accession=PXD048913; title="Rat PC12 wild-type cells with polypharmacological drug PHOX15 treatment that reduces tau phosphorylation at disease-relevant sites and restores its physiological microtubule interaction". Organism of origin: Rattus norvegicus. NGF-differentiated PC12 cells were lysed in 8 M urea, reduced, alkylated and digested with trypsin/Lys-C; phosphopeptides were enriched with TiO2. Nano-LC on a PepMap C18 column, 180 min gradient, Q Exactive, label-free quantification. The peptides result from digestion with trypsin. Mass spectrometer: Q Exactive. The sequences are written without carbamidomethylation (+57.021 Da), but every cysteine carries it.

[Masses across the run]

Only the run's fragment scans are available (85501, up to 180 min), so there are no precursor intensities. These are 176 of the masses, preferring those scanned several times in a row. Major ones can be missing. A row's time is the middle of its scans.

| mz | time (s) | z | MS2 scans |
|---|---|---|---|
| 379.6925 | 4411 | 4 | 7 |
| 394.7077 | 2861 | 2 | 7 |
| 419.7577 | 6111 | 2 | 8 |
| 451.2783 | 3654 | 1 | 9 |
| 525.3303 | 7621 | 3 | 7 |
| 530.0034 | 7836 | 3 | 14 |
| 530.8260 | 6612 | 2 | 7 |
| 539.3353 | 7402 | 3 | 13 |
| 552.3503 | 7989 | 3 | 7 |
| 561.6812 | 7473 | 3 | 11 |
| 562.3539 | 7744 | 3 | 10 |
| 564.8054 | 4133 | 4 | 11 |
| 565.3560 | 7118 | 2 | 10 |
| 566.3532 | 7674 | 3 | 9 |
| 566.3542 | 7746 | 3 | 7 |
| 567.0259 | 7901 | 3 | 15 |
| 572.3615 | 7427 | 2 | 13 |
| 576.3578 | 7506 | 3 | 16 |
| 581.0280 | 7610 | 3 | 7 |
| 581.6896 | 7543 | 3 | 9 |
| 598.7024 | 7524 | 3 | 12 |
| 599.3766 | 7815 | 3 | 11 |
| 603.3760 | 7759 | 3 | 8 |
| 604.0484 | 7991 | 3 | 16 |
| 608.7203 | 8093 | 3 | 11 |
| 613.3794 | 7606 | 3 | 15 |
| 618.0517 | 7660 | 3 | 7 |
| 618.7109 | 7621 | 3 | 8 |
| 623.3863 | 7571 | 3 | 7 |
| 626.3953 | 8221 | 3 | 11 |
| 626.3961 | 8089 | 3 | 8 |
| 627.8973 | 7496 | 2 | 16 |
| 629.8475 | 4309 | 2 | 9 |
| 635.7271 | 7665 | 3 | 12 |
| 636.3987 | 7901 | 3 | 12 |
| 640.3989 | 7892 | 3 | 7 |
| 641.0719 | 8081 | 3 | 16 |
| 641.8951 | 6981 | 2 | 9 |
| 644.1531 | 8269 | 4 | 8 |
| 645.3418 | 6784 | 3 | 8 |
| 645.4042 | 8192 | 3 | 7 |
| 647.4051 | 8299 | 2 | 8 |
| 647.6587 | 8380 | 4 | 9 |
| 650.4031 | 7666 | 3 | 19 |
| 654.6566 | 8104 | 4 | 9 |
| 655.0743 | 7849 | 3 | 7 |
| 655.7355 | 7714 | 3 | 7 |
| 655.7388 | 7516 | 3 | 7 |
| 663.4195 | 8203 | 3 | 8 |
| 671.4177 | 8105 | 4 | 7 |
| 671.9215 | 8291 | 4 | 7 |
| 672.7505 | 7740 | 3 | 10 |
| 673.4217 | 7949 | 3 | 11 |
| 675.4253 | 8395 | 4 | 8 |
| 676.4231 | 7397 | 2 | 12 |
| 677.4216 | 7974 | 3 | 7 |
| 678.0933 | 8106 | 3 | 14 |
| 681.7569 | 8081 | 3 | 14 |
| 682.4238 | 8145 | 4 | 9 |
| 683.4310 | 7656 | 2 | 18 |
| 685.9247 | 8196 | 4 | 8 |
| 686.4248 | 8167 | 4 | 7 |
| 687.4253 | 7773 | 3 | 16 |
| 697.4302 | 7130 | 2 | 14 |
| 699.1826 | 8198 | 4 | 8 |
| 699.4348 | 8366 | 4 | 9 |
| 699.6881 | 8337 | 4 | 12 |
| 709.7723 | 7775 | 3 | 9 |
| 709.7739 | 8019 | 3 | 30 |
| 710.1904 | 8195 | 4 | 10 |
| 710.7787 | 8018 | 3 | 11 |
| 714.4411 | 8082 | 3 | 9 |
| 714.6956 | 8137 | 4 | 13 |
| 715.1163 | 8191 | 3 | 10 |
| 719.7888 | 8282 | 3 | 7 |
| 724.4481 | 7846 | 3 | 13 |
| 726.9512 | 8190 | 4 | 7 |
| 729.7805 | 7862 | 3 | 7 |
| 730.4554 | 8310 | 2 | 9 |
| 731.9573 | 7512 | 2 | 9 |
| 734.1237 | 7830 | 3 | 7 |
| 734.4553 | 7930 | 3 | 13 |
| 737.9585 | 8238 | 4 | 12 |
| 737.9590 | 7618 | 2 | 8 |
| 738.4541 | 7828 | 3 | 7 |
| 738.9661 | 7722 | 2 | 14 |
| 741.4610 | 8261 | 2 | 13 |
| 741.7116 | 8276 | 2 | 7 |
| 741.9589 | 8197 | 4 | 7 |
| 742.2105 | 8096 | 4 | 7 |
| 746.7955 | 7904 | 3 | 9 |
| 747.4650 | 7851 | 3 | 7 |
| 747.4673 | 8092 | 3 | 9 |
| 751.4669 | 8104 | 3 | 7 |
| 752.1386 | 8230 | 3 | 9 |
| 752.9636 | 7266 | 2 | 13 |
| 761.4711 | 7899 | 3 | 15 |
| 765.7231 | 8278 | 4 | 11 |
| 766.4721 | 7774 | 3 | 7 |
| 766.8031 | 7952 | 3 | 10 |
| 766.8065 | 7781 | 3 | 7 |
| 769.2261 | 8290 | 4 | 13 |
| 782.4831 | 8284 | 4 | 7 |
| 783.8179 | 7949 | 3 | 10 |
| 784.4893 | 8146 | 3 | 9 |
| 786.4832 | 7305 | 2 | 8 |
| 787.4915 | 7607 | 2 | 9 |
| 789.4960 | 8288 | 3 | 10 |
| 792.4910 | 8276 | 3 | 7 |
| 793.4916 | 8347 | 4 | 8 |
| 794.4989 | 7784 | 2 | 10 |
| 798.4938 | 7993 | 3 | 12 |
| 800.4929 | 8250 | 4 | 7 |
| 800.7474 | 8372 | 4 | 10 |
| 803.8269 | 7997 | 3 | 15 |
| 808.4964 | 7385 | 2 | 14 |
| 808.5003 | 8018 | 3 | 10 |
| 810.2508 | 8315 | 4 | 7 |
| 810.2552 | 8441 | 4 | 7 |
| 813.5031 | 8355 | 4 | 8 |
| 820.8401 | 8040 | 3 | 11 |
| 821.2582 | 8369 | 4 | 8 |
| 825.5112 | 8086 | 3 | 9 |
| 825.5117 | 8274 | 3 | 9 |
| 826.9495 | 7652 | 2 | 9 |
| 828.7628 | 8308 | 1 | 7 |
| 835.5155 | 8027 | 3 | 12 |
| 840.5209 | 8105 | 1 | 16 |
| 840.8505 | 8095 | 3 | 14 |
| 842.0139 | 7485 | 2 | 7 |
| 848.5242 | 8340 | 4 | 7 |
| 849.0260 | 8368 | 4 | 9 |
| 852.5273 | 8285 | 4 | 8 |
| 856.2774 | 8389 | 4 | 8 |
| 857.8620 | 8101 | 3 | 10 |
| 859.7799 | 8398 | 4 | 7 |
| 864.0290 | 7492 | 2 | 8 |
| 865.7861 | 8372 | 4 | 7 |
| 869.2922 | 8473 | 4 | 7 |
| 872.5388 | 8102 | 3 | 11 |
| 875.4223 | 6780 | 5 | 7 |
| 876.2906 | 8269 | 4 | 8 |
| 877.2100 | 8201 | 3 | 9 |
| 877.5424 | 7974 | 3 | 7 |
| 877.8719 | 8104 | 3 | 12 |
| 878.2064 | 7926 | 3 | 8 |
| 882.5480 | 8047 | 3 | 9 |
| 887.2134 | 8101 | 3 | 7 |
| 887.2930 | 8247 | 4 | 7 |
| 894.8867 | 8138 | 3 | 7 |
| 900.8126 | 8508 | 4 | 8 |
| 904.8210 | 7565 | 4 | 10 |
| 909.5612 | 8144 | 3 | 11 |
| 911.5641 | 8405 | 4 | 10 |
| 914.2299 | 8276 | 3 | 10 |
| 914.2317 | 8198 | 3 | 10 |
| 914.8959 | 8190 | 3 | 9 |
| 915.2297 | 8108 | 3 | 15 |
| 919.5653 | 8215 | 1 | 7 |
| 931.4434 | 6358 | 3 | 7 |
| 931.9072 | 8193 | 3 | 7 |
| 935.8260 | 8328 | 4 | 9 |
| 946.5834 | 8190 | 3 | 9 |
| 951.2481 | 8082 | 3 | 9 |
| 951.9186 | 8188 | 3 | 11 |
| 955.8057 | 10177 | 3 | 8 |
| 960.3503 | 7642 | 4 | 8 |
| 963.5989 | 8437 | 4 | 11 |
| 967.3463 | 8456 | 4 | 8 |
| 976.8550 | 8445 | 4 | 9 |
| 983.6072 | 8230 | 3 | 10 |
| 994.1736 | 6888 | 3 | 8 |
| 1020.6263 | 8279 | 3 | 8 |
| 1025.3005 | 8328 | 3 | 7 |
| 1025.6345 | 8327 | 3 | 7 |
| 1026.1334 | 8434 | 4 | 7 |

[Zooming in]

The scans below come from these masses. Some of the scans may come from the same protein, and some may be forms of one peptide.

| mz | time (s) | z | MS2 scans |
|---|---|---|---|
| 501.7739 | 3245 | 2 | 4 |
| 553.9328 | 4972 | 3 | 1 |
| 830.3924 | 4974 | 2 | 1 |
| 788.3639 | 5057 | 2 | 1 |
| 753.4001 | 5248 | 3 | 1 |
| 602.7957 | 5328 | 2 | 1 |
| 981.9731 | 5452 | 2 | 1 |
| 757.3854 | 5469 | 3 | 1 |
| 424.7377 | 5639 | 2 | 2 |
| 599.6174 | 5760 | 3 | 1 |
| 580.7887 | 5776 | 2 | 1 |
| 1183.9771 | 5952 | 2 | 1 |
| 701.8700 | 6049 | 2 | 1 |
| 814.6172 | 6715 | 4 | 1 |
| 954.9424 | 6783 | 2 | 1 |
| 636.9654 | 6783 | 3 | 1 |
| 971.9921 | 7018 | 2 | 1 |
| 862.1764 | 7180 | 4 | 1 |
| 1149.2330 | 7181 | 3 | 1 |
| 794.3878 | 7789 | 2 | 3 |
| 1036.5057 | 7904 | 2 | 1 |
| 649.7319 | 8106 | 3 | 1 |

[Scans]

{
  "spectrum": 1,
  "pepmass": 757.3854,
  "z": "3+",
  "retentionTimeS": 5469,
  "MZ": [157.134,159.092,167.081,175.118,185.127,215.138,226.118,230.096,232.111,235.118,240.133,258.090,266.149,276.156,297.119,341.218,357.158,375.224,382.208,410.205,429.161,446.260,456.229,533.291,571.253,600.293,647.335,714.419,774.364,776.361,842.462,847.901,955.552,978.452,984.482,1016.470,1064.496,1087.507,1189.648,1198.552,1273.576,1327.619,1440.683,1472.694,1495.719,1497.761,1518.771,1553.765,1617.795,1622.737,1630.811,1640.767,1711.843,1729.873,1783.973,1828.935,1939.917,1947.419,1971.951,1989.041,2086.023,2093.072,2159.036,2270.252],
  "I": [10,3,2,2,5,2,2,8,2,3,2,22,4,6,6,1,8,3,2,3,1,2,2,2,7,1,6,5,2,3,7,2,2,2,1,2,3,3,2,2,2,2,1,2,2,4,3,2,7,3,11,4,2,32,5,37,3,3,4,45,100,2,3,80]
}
Interpreted peaks:
276.156 → y2 +EK
375.224 → y3 +V
446.260 → y4 +A
533.291 → y5 +S
647.335 → y6 +N
1630.811 → y14
1729.873 → y15 +V
1828.935 → y16 +V
2086.023 → y18 +PC
185.127 → b2 +AL
1497.761 → y13-H2O
1711.843 → y15-H2O
1971.951 → y17-NH3
157.134 → a2
230.096 → int PC-CO
258.090 → int PC
357.158 → int PCV
456.229 → int PCVV
571.253 → int PCVVD
Sequences that fit:
  ALPCVVDVRDEQQINSAVEK, 90%
From: Hydroxysteroid dehydrogenase-like protein 2 (Hsdl2, Q4V8F9)

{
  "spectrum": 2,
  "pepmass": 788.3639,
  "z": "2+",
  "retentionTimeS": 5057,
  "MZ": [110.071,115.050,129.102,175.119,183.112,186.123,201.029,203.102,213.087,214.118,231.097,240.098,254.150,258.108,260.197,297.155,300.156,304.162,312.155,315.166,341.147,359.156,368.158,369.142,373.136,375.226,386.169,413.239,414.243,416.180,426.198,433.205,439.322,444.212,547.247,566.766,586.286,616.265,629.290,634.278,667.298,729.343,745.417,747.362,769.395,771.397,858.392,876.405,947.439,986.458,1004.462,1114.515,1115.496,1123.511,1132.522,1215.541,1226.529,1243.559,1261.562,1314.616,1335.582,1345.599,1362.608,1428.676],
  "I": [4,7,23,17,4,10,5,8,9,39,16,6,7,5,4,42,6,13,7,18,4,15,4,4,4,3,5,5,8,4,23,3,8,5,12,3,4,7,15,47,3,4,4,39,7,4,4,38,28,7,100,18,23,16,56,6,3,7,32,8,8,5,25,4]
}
Interpreted peaks:
175.119 → y1 +R
304.162 → y2 +E
433.205 → y3 +E
547.247 → y4 +N
634.278 → y5 +S
747.362 → y6 +L
876.405 → y7 +E
947.439 → y8 +A
1004.462 → y9 +G
1132.522 → y10 +Q
566.766 → y10 2+
1261.562 → y11 +E
1362.608 → y12 +T
115.050 → b1 +(carb)-A
214.118 → b2 +V
315.166 → b3 +T
444.212 → b4 +E
629.290 → b6 +QG
416.180 → y3-NH3
616.265 → y5-H2O
858.392 → y7-H2O
986.458 → y9-H2O
1114.515 → y10-H2O
1115.496 → y10-NH3
1243.559 → y11-H2O
1345.599 → y12-NH3
297.155 → b3-H2O
426.198 → b4-H2O
186.123 → a2
203.102 → int TE-CO
213.087 → int TE-H2O
231.097 → int TE
240.098 → int EQ-H2O
258.108 → int EQ
341.147 → int TEQ-H2O
359.156 → int TEQ
373.136 → int NEE
386.169 → int EQGA
Sequences that fit:
  (carb)-AVTEQGAELSNEER, 90%
From: 14-3-3 protein theta (Ywhaq, P68255)

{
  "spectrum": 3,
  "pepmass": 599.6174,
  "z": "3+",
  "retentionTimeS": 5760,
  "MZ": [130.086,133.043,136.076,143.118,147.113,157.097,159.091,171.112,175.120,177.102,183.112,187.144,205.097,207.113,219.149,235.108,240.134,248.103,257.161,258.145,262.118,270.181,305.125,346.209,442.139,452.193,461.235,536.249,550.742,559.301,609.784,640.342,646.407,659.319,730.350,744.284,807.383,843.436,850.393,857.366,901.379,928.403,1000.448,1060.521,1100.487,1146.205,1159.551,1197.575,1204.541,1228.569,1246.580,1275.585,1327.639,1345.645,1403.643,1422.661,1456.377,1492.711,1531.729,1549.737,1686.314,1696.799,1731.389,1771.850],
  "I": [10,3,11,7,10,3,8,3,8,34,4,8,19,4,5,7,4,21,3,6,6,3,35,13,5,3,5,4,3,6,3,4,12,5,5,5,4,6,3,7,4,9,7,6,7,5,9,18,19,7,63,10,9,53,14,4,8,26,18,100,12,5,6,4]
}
Interpreted peaks:
147.113 → y1 +K
346.209 → y3 +AQ
461.235 → y4 +D
1159.551 → y9
1246.580 → y10 +S
1345.645 → y11 +V
1492.711 → y12 +F
1549.737 → y13 +G
1696.799 → y14 +F
248.103 → b2 +(carb)-GF
305.125 → b3 +G
452.193 → b4 +F
130.086 → y1-NH3
257.161 → y2-H2O
258.145 → y2-NH3
1228.569 → y10-H2O
1327.639 → y11-H2O
1531.729 → y13-H2O
177.102 → int FG-CO
205.097 → int FG
207.113 → int SF-CO
235.108 → int SF
Sequences that fit:
  (carb)-GFGFVSFERHEDAQK, 85%
From: Polyadenylate-binding protein 1 (Pabpc1, Q9EPH8)

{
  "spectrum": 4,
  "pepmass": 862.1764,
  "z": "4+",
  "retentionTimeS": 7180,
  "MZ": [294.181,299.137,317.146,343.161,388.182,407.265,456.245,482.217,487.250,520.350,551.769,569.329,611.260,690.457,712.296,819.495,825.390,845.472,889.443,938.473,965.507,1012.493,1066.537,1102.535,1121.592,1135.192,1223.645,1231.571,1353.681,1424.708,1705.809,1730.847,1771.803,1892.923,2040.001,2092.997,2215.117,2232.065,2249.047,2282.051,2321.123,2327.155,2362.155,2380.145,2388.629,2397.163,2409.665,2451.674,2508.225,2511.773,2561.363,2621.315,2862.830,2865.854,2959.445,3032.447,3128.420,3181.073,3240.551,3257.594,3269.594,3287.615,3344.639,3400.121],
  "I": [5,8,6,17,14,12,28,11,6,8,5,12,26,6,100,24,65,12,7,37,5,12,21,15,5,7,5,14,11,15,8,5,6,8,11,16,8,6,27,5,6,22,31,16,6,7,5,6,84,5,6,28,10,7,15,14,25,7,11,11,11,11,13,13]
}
Interpreted peaks:
482.217 → y3 +CFR
611.260 → y4 +E
712.296 → y5 +T
825.390 → y6 +I
938.473 → y7 +L
1066.537 → y8 +Q
1353.681 → y11 +SSL
1424.708 → y12 +A
2215.117 → y19
2959.445 → y25
3257.594 → y28 +QAV
317.146 → b3 +STQ
388.182 → b4 +A
487.250 → b5 +V
1231.571 → b11
1771.803 → b16
2092.997 → b19 +HLA
2380.145 → b22 +SSL
2508.225 → b23 +Q
2621.315 → b24 +L
3240.551 → y28-NH3
299.137 → b3-H2O
2249.047 → b21-H2O
2362.155 → b22-H2O
Sequences that fit:
  STQAVELACRDPSQVEHLASSLQLITECFR, 90%
From: Ataxin-10 (Atxn10, Q9ER24)

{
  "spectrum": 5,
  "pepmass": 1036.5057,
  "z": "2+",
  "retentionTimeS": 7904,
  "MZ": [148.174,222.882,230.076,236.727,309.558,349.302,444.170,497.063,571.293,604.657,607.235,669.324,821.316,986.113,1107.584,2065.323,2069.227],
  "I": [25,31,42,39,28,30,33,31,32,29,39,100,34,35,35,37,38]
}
Interpreted peaks:
669.324 → y5
230.076 → b2 +DN
444.170 → b4 +VD
607.235 → b5 +Y
571.293 → int PIMTQ
Sequences that fit:
  DNVDYILPIMTQPYDFK, 90%
From: Jouberin (Ahi1, Q6DTM3)

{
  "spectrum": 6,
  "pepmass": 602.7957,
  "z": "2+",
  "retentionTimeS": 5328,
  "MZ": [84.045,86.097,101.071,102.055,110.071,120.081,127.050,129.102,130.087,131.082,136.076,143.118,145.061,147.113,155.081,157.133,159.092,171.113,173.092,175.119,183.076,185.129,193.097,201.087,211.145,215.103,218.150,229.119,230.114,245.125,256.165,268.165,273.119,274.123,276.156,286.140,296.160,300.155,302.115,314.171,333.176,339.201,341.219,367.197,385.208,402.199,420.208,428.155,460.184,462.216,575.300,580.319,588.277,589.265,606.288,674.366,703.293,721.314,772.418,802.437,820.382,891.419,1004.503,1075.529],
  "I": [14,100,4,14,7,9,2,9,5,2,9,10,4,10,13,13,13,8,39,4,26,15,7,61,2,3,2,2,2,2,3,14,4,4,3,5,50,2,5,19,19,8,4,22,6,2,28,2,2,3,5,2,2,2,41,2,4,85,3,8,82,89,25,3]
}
Interpreted peaks:
147.113 → y1 +K
276.156 → y2 +E
333.176 → y3 +G
420.208 → y4 +S
606.288 → y5 +W
721.314 → y6 +D
820.382 → y7 +V
891.419 → y8 +A
1004.503 → y9 +L
201.087 → b2 +EA
314.171 → b3 +L
385.208 → b4 +A
129.102 → y1-H2O
130.087 → y1-NH3
402.199 → y4-H2O
588.277 → y5-H2O
589.265 → y5-NH3
183.076 → b2-H2O
296.160 → b3-H2O
367.197 → b4-H2O
102.055 → a1
173.092 → a2
127.050 → int SG-H2O
143.118 → int AV-CO
145.061 → int SG
157.133 → int AL-CO
171.113 → int AV
185.129 → int AL
215.103 → int VD
256.165 → int ALA
286.140 → int AVD
302.115 → int DW
460.184 → int WSGE
84.045 → E-H2O immonium
86.097 → L/I immonium
159.092 → W immonium
Sequences that fit:
  EALAVDWSGEK, 99%
From: SUMO-activating enzyme subunit 1 (Sae1, Q6AXQ0)

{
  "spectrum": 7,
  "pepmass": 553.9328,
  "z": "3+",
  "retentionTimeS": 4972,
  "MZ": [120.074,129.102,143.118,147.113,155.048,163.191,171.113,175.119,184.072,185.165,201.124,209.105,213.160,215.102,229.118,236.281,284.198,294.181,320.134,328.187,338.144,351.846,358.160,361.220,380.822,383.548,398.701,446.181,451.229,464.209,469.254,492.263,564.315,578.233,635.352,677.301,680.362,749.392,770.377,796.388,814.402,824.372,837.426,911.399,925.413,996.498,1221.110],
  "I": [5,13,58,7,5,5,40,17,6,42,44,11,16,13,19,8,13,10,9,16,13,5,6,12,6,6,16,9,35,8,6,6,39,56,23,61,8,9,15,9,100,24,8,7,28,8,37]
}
Interpreted peaks:
175.119 → y1 +R
578.233 → y4 +DQC
677.301 → y5 +V
824.372 → y6 +F
911.399 → y7 +S
209.105 → b2 +HA
338.144 → b3 +E
451.229 → b4 +L
564.315 → b5 +I
635.352 → b6 +A
749.392 → b7 +N
446.181 → y3-NH3
320.134 → b3-H2O
Sequences that fit:
  HAELIANSFVDQCR, 99%
From: Ataxin-10 (Atxn10, Q9ER24)

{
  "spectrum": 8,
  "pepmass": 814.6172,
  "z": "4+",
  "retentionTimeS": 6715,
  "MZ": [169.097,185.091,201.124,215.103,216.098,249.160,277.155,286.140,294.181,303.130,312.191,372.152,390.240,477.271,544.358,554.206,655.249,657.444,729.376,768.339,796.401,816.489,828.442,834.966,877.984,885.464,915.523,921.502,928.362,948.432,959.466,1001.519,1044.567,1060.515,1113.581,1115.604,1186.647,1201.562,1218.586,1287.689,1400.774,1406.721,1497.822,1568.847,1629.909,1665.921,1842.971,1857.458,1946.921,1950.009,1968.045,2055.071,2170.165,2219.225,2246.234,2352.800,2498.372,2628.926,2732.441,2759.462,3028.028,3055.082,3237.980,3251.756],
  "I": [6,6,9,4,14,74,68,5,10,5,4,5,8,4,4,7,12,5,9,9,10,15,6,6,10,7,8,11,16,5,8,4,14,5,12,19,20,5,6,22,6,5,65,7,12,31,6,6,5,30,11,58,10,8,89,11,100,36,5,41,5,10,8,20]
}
Interpreted peaks:
554.206 → y4
655.249 → y5 +T
768.339 → y6 +L
928.362 → y7 +C
215.103 → b2 +VD
948.432 → b16 2+
Sequences that fit:
  VDTEDIEKKPESFFTEFDAVCLTCCSK, 60%
From: SUMO-activating enzyme subunit 1 (Sae1, Q6AXQ0), if the peptide is right
Further peaks fit a co-eluting peptide: YLLSQSSPAPLTAAEEELRQIK/3 at m/z 815.44, with b2 277.155, b3 390.240, b4 477.271, y4 544.358, y7 915.523, y8 1044.567, y9 1115.604, y11 1287.689, y12 1400.774, y13 1497.822, y15 1665.921, y18 1968.045, y19 2055.071

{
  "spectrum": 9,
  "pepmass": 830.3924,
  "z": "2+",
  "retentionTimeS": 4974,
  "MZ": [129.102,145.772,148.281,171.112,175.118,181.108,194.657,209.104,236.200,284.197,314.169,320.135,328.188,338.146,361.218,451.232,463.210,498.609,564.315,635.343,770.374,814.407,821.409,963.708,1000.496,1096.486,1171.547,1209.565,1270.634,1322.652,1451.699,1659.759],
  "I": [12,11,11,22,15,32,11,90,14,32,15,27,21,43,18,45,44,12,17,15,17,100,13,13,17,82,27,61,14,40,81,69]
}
The same neutral mass as scan 7, in a different charge state and at about the same time. The peaks in common include that scan's b2, b3, b4, b5 and y1.
Interpreted peaks:
175.118 → y1 +R
463.210 → y3 +QC
1096.486 → y9
1209.565 → y10 +I
1322.652 → y11 +L
1451.699 → y12 +E
209.104 → b2 +HA
338.146 → b3 +E
451.232 → b4 +L
564.315 → b5 +I
320.135 → b3-H2O
181.108 → a2
314.169 → int AEL
Sequences that fit:
  HAELIANSFVDQCR, 90%
From: Ataxin-10 (Atxn10, Q9ER24)

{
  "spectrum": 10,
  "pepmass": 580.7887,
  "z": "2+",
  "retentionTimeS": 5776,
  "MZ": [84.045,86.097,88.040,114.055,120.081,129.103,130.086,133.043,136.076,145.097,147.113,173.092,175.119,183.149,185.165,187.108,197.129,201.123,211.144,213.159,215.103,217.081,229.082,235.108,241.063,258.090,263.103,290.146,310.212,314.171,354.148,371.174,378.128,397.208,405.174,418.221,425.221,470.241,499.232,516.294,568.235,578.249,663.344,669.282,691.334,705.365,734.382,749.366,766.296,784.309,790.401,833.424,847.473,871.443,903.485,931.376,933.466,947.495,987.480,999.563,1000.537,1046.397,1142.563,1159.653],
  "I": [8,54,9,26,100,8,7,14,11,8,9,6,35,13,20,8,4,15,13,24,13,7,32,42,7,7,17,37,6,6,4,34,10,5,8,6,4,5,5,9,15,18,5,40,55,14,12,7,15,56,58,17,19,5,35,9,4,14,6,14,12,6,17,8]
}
Interpreted peaks:
175.119 → y1 +R
418.221 → y3 +GW
578.249 → y4 +C
691.334 → y5 +L
790.401 → y6 +V
903.485 → y7 +I
1000.537 → y8 +P
258.090 → b2 +CP
371.174 → b3 +I
470.241 → b4 +V
133.043 → a1
310.212 → int PIV
86.097 → L/I immonium
Sequences that fit:
  CPIVLCGWR, 99%
From: tRNA (cytosine(34)-C(5))-methyltransferase (Nsun2, D4A3S8)

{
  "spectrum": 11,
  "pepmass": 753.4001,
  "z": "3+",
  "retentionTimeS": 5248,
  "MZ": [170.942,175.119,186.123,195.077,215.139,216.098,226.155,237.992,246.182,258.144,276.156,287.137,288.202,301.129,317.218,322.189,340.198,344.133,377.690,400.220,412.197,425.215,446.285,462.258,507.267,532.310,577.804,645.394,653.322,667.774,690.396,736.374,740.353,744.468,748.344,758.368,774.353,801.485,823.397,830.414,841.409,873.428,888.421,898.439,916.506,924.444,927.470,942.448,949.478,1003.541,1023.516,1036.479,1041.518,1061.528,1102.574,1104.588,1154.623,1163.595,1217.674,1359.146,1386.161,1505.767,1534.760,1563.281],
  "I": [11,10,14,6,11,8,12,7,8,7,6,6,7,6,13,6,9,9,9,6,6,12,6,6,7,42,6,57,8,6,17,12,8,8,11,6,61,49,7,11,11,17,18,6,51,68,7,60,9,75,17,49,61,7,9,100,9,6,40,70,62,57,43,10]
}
Interpreted peaks:
246.182 → y2 +VK
317.218 → y3 +A
532.310 → y5 +SQ
645.394 → y6 +L
744.468 → y7 +V
801.485 → y8 +G
916.506 → y9 +D
1003.541 → y10 +S
1104.588 → y11 +T
1217.674 → y12 +L
340.198 → b3 +NPK
653.322 → b6 +PSE
377.690 → b7 2+ +T
841.409 → b8 +S
942.448 → b9 +T
1041.518 → b10 +V
1154.623 → b11 +L
577.804 → b11 2+
258.144 → y5-NH3 2+
195.077 → b2-NH3
322.189 → b3-H2O
736.374 → b7-H2O
823.397 → b8-H2O
412.197 → b8-H2O 2+
924.444 → b9-H2O
1023.516 → b10-H2O
215.139 → int LT
216.098 → int SQ
226.155 → int PK
287.137 → int SQA
400.220 → int LSQA
Sequences that fit:
  NPKPSETSTVLTSDGVLSQAVK, 99%
From: G-patch domain and KOW motifs-containing protein (Gpkow, G3V8Z3)

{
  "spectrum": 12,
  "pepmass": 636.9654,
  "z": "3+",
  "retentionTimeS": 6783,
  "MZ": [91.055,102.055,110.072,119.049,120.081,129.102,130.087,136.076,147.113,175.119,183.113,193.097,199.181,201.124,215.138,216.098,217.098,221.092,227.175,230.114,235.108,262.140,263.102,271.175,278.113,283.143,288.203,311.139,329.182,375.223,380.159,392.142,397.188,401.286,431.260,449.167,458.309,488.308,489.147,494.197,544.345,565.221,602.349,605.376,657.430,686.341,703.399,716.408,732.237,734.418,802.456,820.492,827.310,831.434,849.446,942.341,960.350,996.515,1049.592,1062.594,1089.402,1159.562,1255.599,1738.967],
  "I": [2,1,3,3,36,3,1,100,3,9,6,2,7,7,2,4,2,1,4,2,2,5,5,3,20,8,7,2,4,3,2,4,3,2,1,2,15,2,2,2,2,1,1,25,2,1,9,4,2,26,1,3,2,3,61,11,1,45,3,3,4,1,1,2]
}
Interpreted peaks:
147.113 → y1 +K
262.140 → y2 +D
375.223 → y3 +I
488.308 → y4 +L
602.349 → y5 +N
703.399 → y6 +T
960.350 → b8
129.102 → y1-H2O
130.087 → y1-NH3
565.221 → b5-H2O
827.310 → b7-H2O
942.341 → b8-H2O
1089.402 → b9-H2O
102.055 → a1
201.124 → a2
110.072 → H immonium
120.081 → F immonium
Sequences that fit:
  EVGCHFDDFVTNLIDK, 99%
From: Sterol O-acyltransferase 1 (Soat1, O70536)
Further peaks fit a co-eluting peptide: GGYFDEFGIIR/2 at m/z 637.31, with y1 175.119, b3 278.113, y2 288.203, y3 401.286, y4 458.309, y5 605.376, y6 734.418, y7 849.446, y8 996.515

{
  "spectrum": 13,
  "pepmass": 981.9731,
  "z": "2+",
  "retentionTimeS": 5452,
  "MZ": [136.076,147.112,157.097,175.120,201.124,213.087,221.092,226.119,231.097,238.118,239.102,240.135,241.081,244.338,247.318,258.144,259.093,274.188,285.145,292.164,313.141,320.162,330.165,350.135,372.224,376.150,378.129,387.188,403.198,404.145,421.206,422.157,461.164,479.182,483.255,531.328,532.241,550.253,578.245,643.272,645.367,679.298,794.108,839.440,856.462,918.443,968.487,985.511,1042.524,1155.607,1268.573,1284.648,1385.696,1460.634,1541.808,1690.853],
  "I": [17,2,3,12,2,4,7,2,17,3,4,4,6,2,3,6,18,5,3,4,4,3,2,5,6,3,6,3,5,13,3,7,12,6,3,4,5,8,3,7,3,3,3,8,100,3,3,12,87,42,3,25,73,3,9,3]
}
Interpreted peaks:
175.120 → y1 +R
274.188 → y2 +V
531.328 → y5 +SAV
645.367 → y6 +N
856.462 → y8 +PN
985.511 → y9 +E
1042.524 → y10 +G
1155.607 → y11 +L
1284.648 → y12 +E
1385.696 → y13 +T
1541.808 → y15 +GV
259.093 → b2 +EE
422.157 → b3 +Y
479.182 → b4 +G
578.245 → b5 +V
679.298 → b6 +T
839.440 → y8-NH3
968.487 → y9-NH3
241.081 → b2-H2O
404.145 → b3-H2O
461.164 → b4-H2O
231.097 → a2
550.253 → a5
157.097 → int GV
201.124 → int VT
221.092 → int YG
240.135 → int GVT-H2O
258.144 → int GVT
320.162 → int YGV
330.165 → int VTE
350.135 → int EYG
387.188 → int GVTE
421.206 → int YGVT
136.076 → Y immonium
Sequences that fit:
  EEYGVTELGEPNNSAVVR, 99%
From: Interferon-inducible protein 16 (Ifitm2, F7EN36)

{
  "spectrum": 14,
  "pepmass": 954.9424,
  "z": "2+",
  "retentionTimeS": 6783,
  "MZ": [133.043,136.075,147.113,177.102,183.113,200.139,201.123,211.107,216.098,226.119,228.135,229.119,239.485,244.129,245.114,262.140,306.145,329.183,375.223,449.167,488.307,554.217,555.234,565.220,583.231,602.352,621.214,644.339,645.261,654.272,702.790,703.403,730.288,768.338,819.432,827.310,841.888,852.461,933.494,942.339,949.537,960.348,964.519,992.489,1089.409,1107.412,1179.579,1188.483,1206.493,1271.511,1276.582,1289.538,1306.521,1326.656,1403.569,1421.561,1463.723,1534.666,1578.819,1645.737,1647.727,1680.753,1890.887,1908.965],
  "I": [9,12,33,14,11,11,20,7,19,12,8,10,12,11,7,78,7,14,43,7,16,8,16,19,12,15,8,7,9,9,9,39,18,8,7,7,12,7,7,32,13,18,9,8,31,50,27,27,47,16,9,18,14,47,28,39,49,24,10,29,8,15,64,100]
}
Same neutral mass as scan 12, in a different charge state and at about the same time. The peaks in common include scan 12's b8, y1, y2, y3, y4, y5 and y6.
Interpreted peaks:
147.113 → y1 +K
262.140 → y2 +D
375.223 → y3 +I
488.307 → y4 +L
602.352 → y5 +N
703.403 → y6 +T
949.537 → y8 +FV
1179.579 → y10 +DD
1326.656 → y11 +F
1463.723 → y12 +H
1680.753 → y14 +GC
229.119 → b2 +EV
583.231 → b5 +GCH
730.288 → b6 +F
960.348 → b8 +DD
1107.412 → b9 +F
554.217 → b9 2+
1206.493 → b10 +V
654.272 → b11 2+ +T
1421.561 → b12 +N
1534.666 → b13 +L
1647.727 → b14 +I
244.129 → y2-H2O
245.114 → y2-NH3
211.107 → b2-H2O
565.220 → b5-H2O
827.310 → b7-H2O
942.339 → b8-H2O
1089.409 → b9-H2O
1188.483 → b10-H2O
1289.538 → b11-H2O
645.261 → b11-H2O 2+
1403.569 → b12-H2O
702.790 → b12-NH3 2+
201.123 → a2
555.234 → a5
200.139 → int NL-CO
216.098 → int TN
228.135 → int NL
329.183 → int TNL
133.043 → C(cam) immonium
Sequences that fit:
  EVGCHFDDFVTNLIDK, 99%
From: Sterol O-acyltransferase 1 (Soat1, O70536)

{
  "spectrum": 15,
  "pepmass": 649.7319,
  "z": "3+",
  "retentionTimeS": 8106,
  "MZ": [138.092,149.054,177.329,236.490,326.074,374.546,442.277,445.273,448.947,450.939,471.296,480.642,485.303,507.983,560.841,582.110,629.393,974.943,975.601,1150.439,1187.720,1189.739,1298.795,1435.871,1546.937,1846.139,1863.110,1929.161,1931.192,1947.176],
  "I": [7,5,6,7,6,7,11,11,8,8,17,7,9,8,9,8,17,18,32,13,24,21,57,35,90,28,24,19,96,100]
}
Interpreted peaks: nothing assigned
Sequences that fit: unknown

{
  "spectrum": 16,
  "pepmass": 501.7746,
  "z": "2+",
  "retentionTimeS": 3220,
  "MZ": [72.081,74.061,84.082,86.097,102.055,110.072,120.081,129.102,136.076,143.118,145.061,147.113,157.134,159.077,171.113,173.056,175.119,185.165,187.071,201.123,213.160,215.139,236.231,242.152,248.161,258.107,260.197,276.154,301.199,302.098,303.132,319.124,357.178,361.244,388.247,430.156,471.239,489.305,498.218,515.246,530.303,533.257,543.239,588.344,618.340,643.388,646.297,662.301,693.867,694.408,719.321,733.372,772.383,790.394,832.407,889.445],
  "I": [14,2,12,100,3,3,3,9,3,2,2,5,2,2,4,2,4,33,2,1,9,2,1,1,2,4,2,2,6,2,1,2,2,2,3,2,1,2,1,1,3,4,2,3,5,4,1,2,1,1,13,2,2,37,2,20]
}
Interpreted peaks:
147.113 → y1 +K
248.161 → y2 +T
361.244 → y3 +L
489.305 → y4 +Q
618.340 → y5 +E
733.372 → y6 +D
790.394 → y7 +G
213.160 → b2 +IV
129.102 → y1-H2O
772.383 → y7-H2O
185.165 → a2
145.061 → int GD-CO
173.056 → int GD
215.139 → int LT
242.152 → int QL
258.107 → int EQ
302.098 → int GDE
430.156 → int GDEQ
72.081 → V immonium
74.061 → T immonium
84.082 → K-NH3 immonium
86.097 → L/I immonium
102.055 → E immonium
Sequences that fit:
  IVGDEQLTK, 99%
From: Ataxin-10 (Atxn10, Q9ER24)
Further peaks fit a co-eluting peptide: LGLGEGAEEK/2 at m/z 501.76, with b2 171.113, y2 276.154, y5 533.257, y6 662.301, y7 719.321, y8 832.407

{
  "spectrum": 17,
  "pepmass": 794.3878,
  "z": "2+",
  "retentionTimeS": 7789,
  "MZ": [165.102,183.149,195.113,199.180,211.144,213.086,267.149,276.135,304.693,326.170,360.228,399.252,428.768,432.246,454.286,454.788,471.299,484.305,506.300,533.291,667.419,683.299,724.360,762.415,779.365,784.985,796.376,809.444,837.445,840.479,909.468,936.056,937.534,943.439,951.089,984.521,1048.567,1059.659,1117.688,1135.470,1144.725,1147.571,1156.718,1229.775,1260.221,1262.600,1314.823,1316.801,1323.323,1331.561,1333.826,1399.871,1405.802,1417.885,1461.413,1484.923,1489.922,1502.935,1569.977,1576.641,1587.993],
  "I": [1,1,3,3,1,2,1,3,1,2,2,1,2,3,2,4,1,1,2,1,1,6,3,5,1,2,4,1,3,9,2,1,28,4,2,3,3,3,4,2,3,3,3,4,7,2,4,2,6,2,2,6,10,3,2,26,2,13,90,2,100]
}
Interpreted peaks:
724.360 → y6
837.445 → y7 +I
984.521 → y8 +F
1147.571 → y9 +Y
1262.600 → y10 +D
326.170 → b3 +LDP
Sequences that fit:
  LDPDYFISSVFER, 90%
From: E3 ubiquitin-protein ligase (Ubr3, D4A7F0)
Further peaks fit a co-eluting peptide: LLPIDGANDLFFQPPPLTPTSK/3 at m/z 794.43, with y4 432.246, y5 533.291, y8 840.479, b9 909.468, y9 937.534

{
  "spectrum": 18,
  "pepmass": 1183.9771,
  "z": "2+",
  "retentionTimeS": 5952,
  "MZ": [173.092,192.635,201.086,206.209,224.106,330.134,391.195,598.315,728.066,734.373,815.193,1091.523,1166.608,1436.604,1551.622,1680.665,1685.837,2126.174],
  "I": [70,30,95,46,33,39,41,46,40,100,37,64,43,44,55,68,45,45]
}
Interpreted peaks:
391.195 → y3 +SER
734.373 → y6 +ETL
1091.523 → y9 +ELD
1436.604 → y12 +DDD
1551.622 → y13 +D
1680.665 → y14 +E
201.086 → b2 +AE
330.134 → b3 +E
173.092 → a2
Sequences that fit:
  AEEDLEEDDDDELDETLSER, 90%
From: Mitochondrial import receptor subunit TOM22 homolog (Tomm22, Q75Q41)

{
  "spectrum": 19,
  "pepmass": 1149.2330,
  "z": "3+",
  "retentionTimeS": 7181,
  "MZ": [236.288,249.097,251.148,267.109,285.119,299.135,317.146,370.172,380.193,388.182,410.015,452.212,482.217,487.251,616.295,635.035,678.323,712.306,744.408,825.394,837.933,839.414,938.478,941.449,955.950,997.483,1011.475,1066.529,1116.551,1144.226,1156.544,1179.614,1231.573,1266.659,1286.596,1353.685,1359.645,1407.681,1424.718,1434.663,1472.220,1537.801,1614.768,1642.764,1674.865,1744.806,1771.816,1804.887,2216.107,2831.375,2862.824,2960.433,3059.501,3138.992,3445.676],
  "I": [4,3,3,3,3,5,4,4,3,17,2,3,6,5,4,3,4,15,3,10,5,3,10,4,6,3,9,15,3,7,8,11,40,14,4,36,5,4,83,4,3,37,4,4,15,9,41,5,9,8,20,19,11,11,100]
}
Same neutral mass as scan 4, in a different charge state and at about the same time. Shared peaks include scan 4's b16, y3, y5, y6, y7, y8, y11 and y12.
Interpreted peaks:
482.217 → y3 +CFR
712.306 → y5 +TE
825.394 → y6 +I
938.478 → y7 +L
1066.529 → y8 +Q
1179.614 → y9 +L
1266.659 → y10 +S
1353.685 → y11 +S
1424.718 → y12 +A
1537.801 → y13 +L
1674.865 → y14 +H
837.933 → y14 2+
317.146 → b3 +STQ
388.182 → b4 +A
487.251 → b5 +V
616.295 → b6 +E
1116.551 → b10
1231.573 → b11 +D
1642.764 → b15
1771.816 → b16 +E
1011.475 → b18 2+ +HL
1407.681 → y12-NH3
299.135 → b3-H2O
370.172 → b4-H2O
3445.676 → prec
249.097 → int EH-H2O
251.148 → int HL
267.109 → int EH
380.193 → int EHL
678.323 → int PSQVEH
Sequences that fit:
  STQAVELACRDPSQVEHLASSLQLITECFR, 99%
From: Ataxin-10 (Atxn10, Q9ER24)

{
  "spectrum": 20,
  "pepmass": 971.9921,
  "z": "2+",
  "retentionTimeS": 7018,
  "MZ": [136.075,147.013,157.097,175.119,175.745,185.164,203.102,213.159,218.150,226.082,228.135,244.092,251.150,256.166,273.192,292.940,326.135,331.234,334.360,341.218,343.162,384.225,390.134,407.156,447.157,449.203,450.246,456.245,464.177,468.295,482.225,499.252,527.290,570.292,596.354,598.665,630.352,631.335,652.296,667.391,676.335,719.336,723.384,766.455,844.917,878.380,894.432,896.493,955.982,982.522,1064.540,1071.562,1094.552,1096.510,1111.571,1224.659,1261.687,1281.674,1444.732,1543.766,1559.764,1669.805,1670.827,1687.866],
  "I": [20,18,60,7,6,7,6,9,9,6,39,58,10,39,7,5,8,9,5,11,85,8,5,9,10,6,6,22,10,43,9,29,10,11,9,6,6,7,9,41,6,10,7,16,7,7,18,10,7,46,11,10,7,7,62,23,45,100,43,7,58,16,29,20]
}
Interpreted peaks:
218.150 → y2 +AK
331.234 → y3 +L
468.295 → y4 +H
596.354 → y5 +Q
667.391 → y6 +A
766.455 → y7 +V
982.522 → y9 +SE
1111.571 → y10 +E
1224.659 → y11 +L
1281.674 → y12 +G
1444.732 → y13 +Y
1559.764 → y14 +D
157.097 → b1 +(carb)-L
256.166 → b2 +V
384.225 → b3 +Q
499.252 → b4 +D
719.336 → b6 +YG
1094.552 → y10-NH3
1669.805 → y15-H2O
1670.827 → y15-NH3
482.225 → b4-NH3
228.135 → int VQ
244.092 → int QD
251.150 → int HL
343.162 → int VQD
407.156 → int QDY
449.203 → int DYGL
450.246 → int AQHL
464.177 → int QDYG
136.075 → Y immonium
Sequences that fit:
  (carb)-LVQDYGLESEVAQHLAK, 85%
From: Glycerol-3-phosphate dehydrogenase, mitochondrial (Gpd2, P35571)

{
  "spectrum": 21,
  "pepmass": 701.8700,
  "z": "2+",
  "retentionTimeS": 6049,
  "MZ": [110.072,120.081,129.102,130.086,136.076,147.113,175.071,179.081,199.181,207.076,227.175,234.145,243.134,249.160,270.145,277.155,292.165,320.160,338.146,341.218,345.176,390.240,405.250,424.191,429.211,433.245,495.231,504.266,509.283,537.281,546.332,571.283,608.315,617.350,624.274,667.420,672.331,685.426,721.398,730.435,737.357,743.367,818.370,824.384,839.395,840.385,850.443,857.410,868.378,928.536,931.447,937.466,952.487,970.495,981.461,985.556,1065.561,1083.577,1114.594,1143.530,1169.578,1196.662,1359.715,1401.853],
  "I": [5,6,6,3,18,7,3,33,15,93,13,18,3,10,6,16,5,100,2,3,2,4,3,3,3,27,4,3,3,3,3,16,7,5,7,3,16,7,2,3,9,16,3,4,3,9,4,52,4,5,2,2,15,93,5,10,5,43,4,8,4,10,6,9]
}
Interpreted peaks:
147.113 → y1 +K
234.145 → y2 +S
571.283 → y5 +HAE
672.331 → y6 +T
743.367 → y7 +A
857.410 → y8 +N
429.211 → y8 2+
970.495 → y9 +L
1083.577 → y10 +I
1196.662 → y11 +L
207.076 → b1 +(carb)-Y
320.160 → b2 +L
433.245 → b3 +I
546.332 → b4 +L
129.102 → y1-H2O
130.086 → y1-NH3
345.176 → y3-H2O
839.395 → y8-H2O
840.385 → y8-NH3
1065.561 → y10-H2O
952.487 → b8-NH3
179.081 → a1
292.165 → a2
405.250 → a3
199.181 → int LI-CO
227.175 → int LI
338.146 → int HAE
341.218 → int ILN
424.191 → int NATH
110.072 → H immonium
136.076 → Y immonium
Sequences that fit:
  (carb)-YLILNATHAESK, 85%
From: 14-3-3 protein beta/alpha (Ywhab, P35213)

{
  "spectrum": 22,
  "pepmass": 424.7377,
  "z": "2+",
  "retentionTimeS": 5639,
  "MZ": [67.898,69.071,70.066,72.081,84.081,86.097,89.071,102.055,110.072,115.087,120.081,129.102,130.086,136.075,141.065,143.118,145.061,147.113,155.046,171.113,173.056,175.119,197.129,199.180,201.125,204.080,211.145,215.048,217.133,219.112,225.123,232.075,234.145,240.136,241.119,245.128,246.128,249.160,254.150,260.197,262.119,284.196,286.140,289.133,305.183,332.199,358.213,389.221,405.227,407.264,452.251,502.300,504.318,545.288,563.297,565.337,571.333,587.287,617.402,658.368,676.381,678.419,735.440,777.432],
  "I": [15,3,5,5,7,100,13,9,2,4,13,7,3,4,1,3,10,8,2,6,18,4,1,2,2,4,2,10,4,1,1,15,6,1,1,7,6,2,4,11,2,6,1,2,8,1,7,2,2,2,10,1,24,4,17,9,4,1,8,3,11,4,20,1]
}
Interpreted peaks:
147.113 → y1 +K
260.197 → y2 +L
407.264 → y3 +F
504.318 → y4 +P
617.402 → y5 +I
777.432 → y6 +C
389.221 → y6 2+
232.075 → b2 +AC
129.102 → y1-H2O
130.086 → y1-NH3
204.080 → a2
211.145 → int IP
217.133 → int PF-CO
245.128 → int PF
358.213 → int IPF
70.066 → P immonium
84.081 → K-NH3 immonium
86.097 → L/I immonium
120.081 → F immonium
Sequences that fit:
  ACIPFLK, 99%
From: Hydroxysteroid dehydrogenase-like protein 2 (Hsdl2, Q4V8F9)
Further peaks fit a co-eluting peptide: IGILFASK/2 at m/z 424.77, with b2 171.113, y2 234.145, b3 284.196, y3 305.183, y4 452.251, y5 565.337, y6 678.419, y7 735.440

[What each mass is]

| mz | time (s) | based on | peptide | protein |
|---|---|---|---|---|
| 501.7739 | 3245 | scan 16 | IVGDEQLTK | Atxn10 |
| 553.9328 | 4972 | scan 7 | HAELIANSFVDQCR | Atxn10 |
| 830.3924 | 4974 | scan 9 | HAELIANSFVDQCR | Atxn10 |
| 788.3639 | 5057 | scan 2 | (carb)-AVTEQGAELSNEER | Ywhaq |
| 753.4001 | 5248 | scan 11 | NPKPSETSTVLTSDGVLSQAVK | Gpkow |
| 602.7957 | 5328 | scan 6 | EALAVDWSGEK | Sae1 |
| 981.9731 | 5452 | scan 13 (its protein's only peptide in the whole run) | EEYGVTELGEPNNSAVVR | Ifitm2 (rests on one peptide) |
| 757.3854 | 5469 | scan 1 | ALPCVVDVRDEQQINSAVEK | Hsdl2 |
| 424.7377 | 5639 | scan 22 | ACIPFLK | Hsdl2 |
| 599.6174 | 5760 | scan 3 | (carb)-GFGFVSFERHEDAQK | Pabpc1 |
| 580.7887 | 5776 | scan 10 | CPIVLCGWR | Nsun2 |
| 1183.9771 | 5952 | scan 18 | AEEDLEEDDDDELDETLSER | Tomm22 |
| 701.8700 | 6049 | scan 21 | (carb)-YLILNATHAESK | Ywhab |
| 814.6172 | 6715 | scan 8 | VDTEDIEKKPESFFTEFDAVCLTCCSK (uncertain) | Sae1, if the peptide is right |
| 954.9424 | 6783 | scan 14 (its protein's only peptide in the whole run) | EVGCHFDDFVTNLIDK | Soat1 (rests on one peptide) |
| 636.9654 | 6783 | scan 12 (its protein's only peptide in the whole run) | EVGCHFDDFVTNLIDK | Soat1 (rests on one peptide) |
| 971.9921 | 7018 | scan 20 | (carb)-LVQDYGLESEVAQHLAK | Gpd2 |
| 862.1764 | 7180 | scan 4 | STQAVELACRDPSQVEHLASSLQLITECFR | Atxn10 |
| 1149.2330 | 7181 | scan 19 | STQAVELACRDPSQVEHLASSLQLITECFR | Atxn10 |
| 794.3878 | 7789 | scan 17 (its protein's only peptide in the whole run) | LDPDYFISSVFER | Ubr3 (rests on one peptide) |
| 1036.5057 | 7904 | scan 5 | DNVDYILPIMTQPYDFK | Ahi1 |
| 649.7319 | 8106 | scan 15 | unassigned | - |

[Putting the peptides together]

- Scans 1 and 22: 2 peptides of Hydroxysteroid dehydrogenase-like protein 2 (Hsdl2, Q4V8F9). These scans cover residues 68-87 and 135-141 of its 524 residues.
- Scans 4, 7, 9, 16 and 19: 3 peptides of Ataxin-10 (Atxn10, Q9ER24). These scans cover residues 57-86, 254-262 and 271-284 of its 475 residues.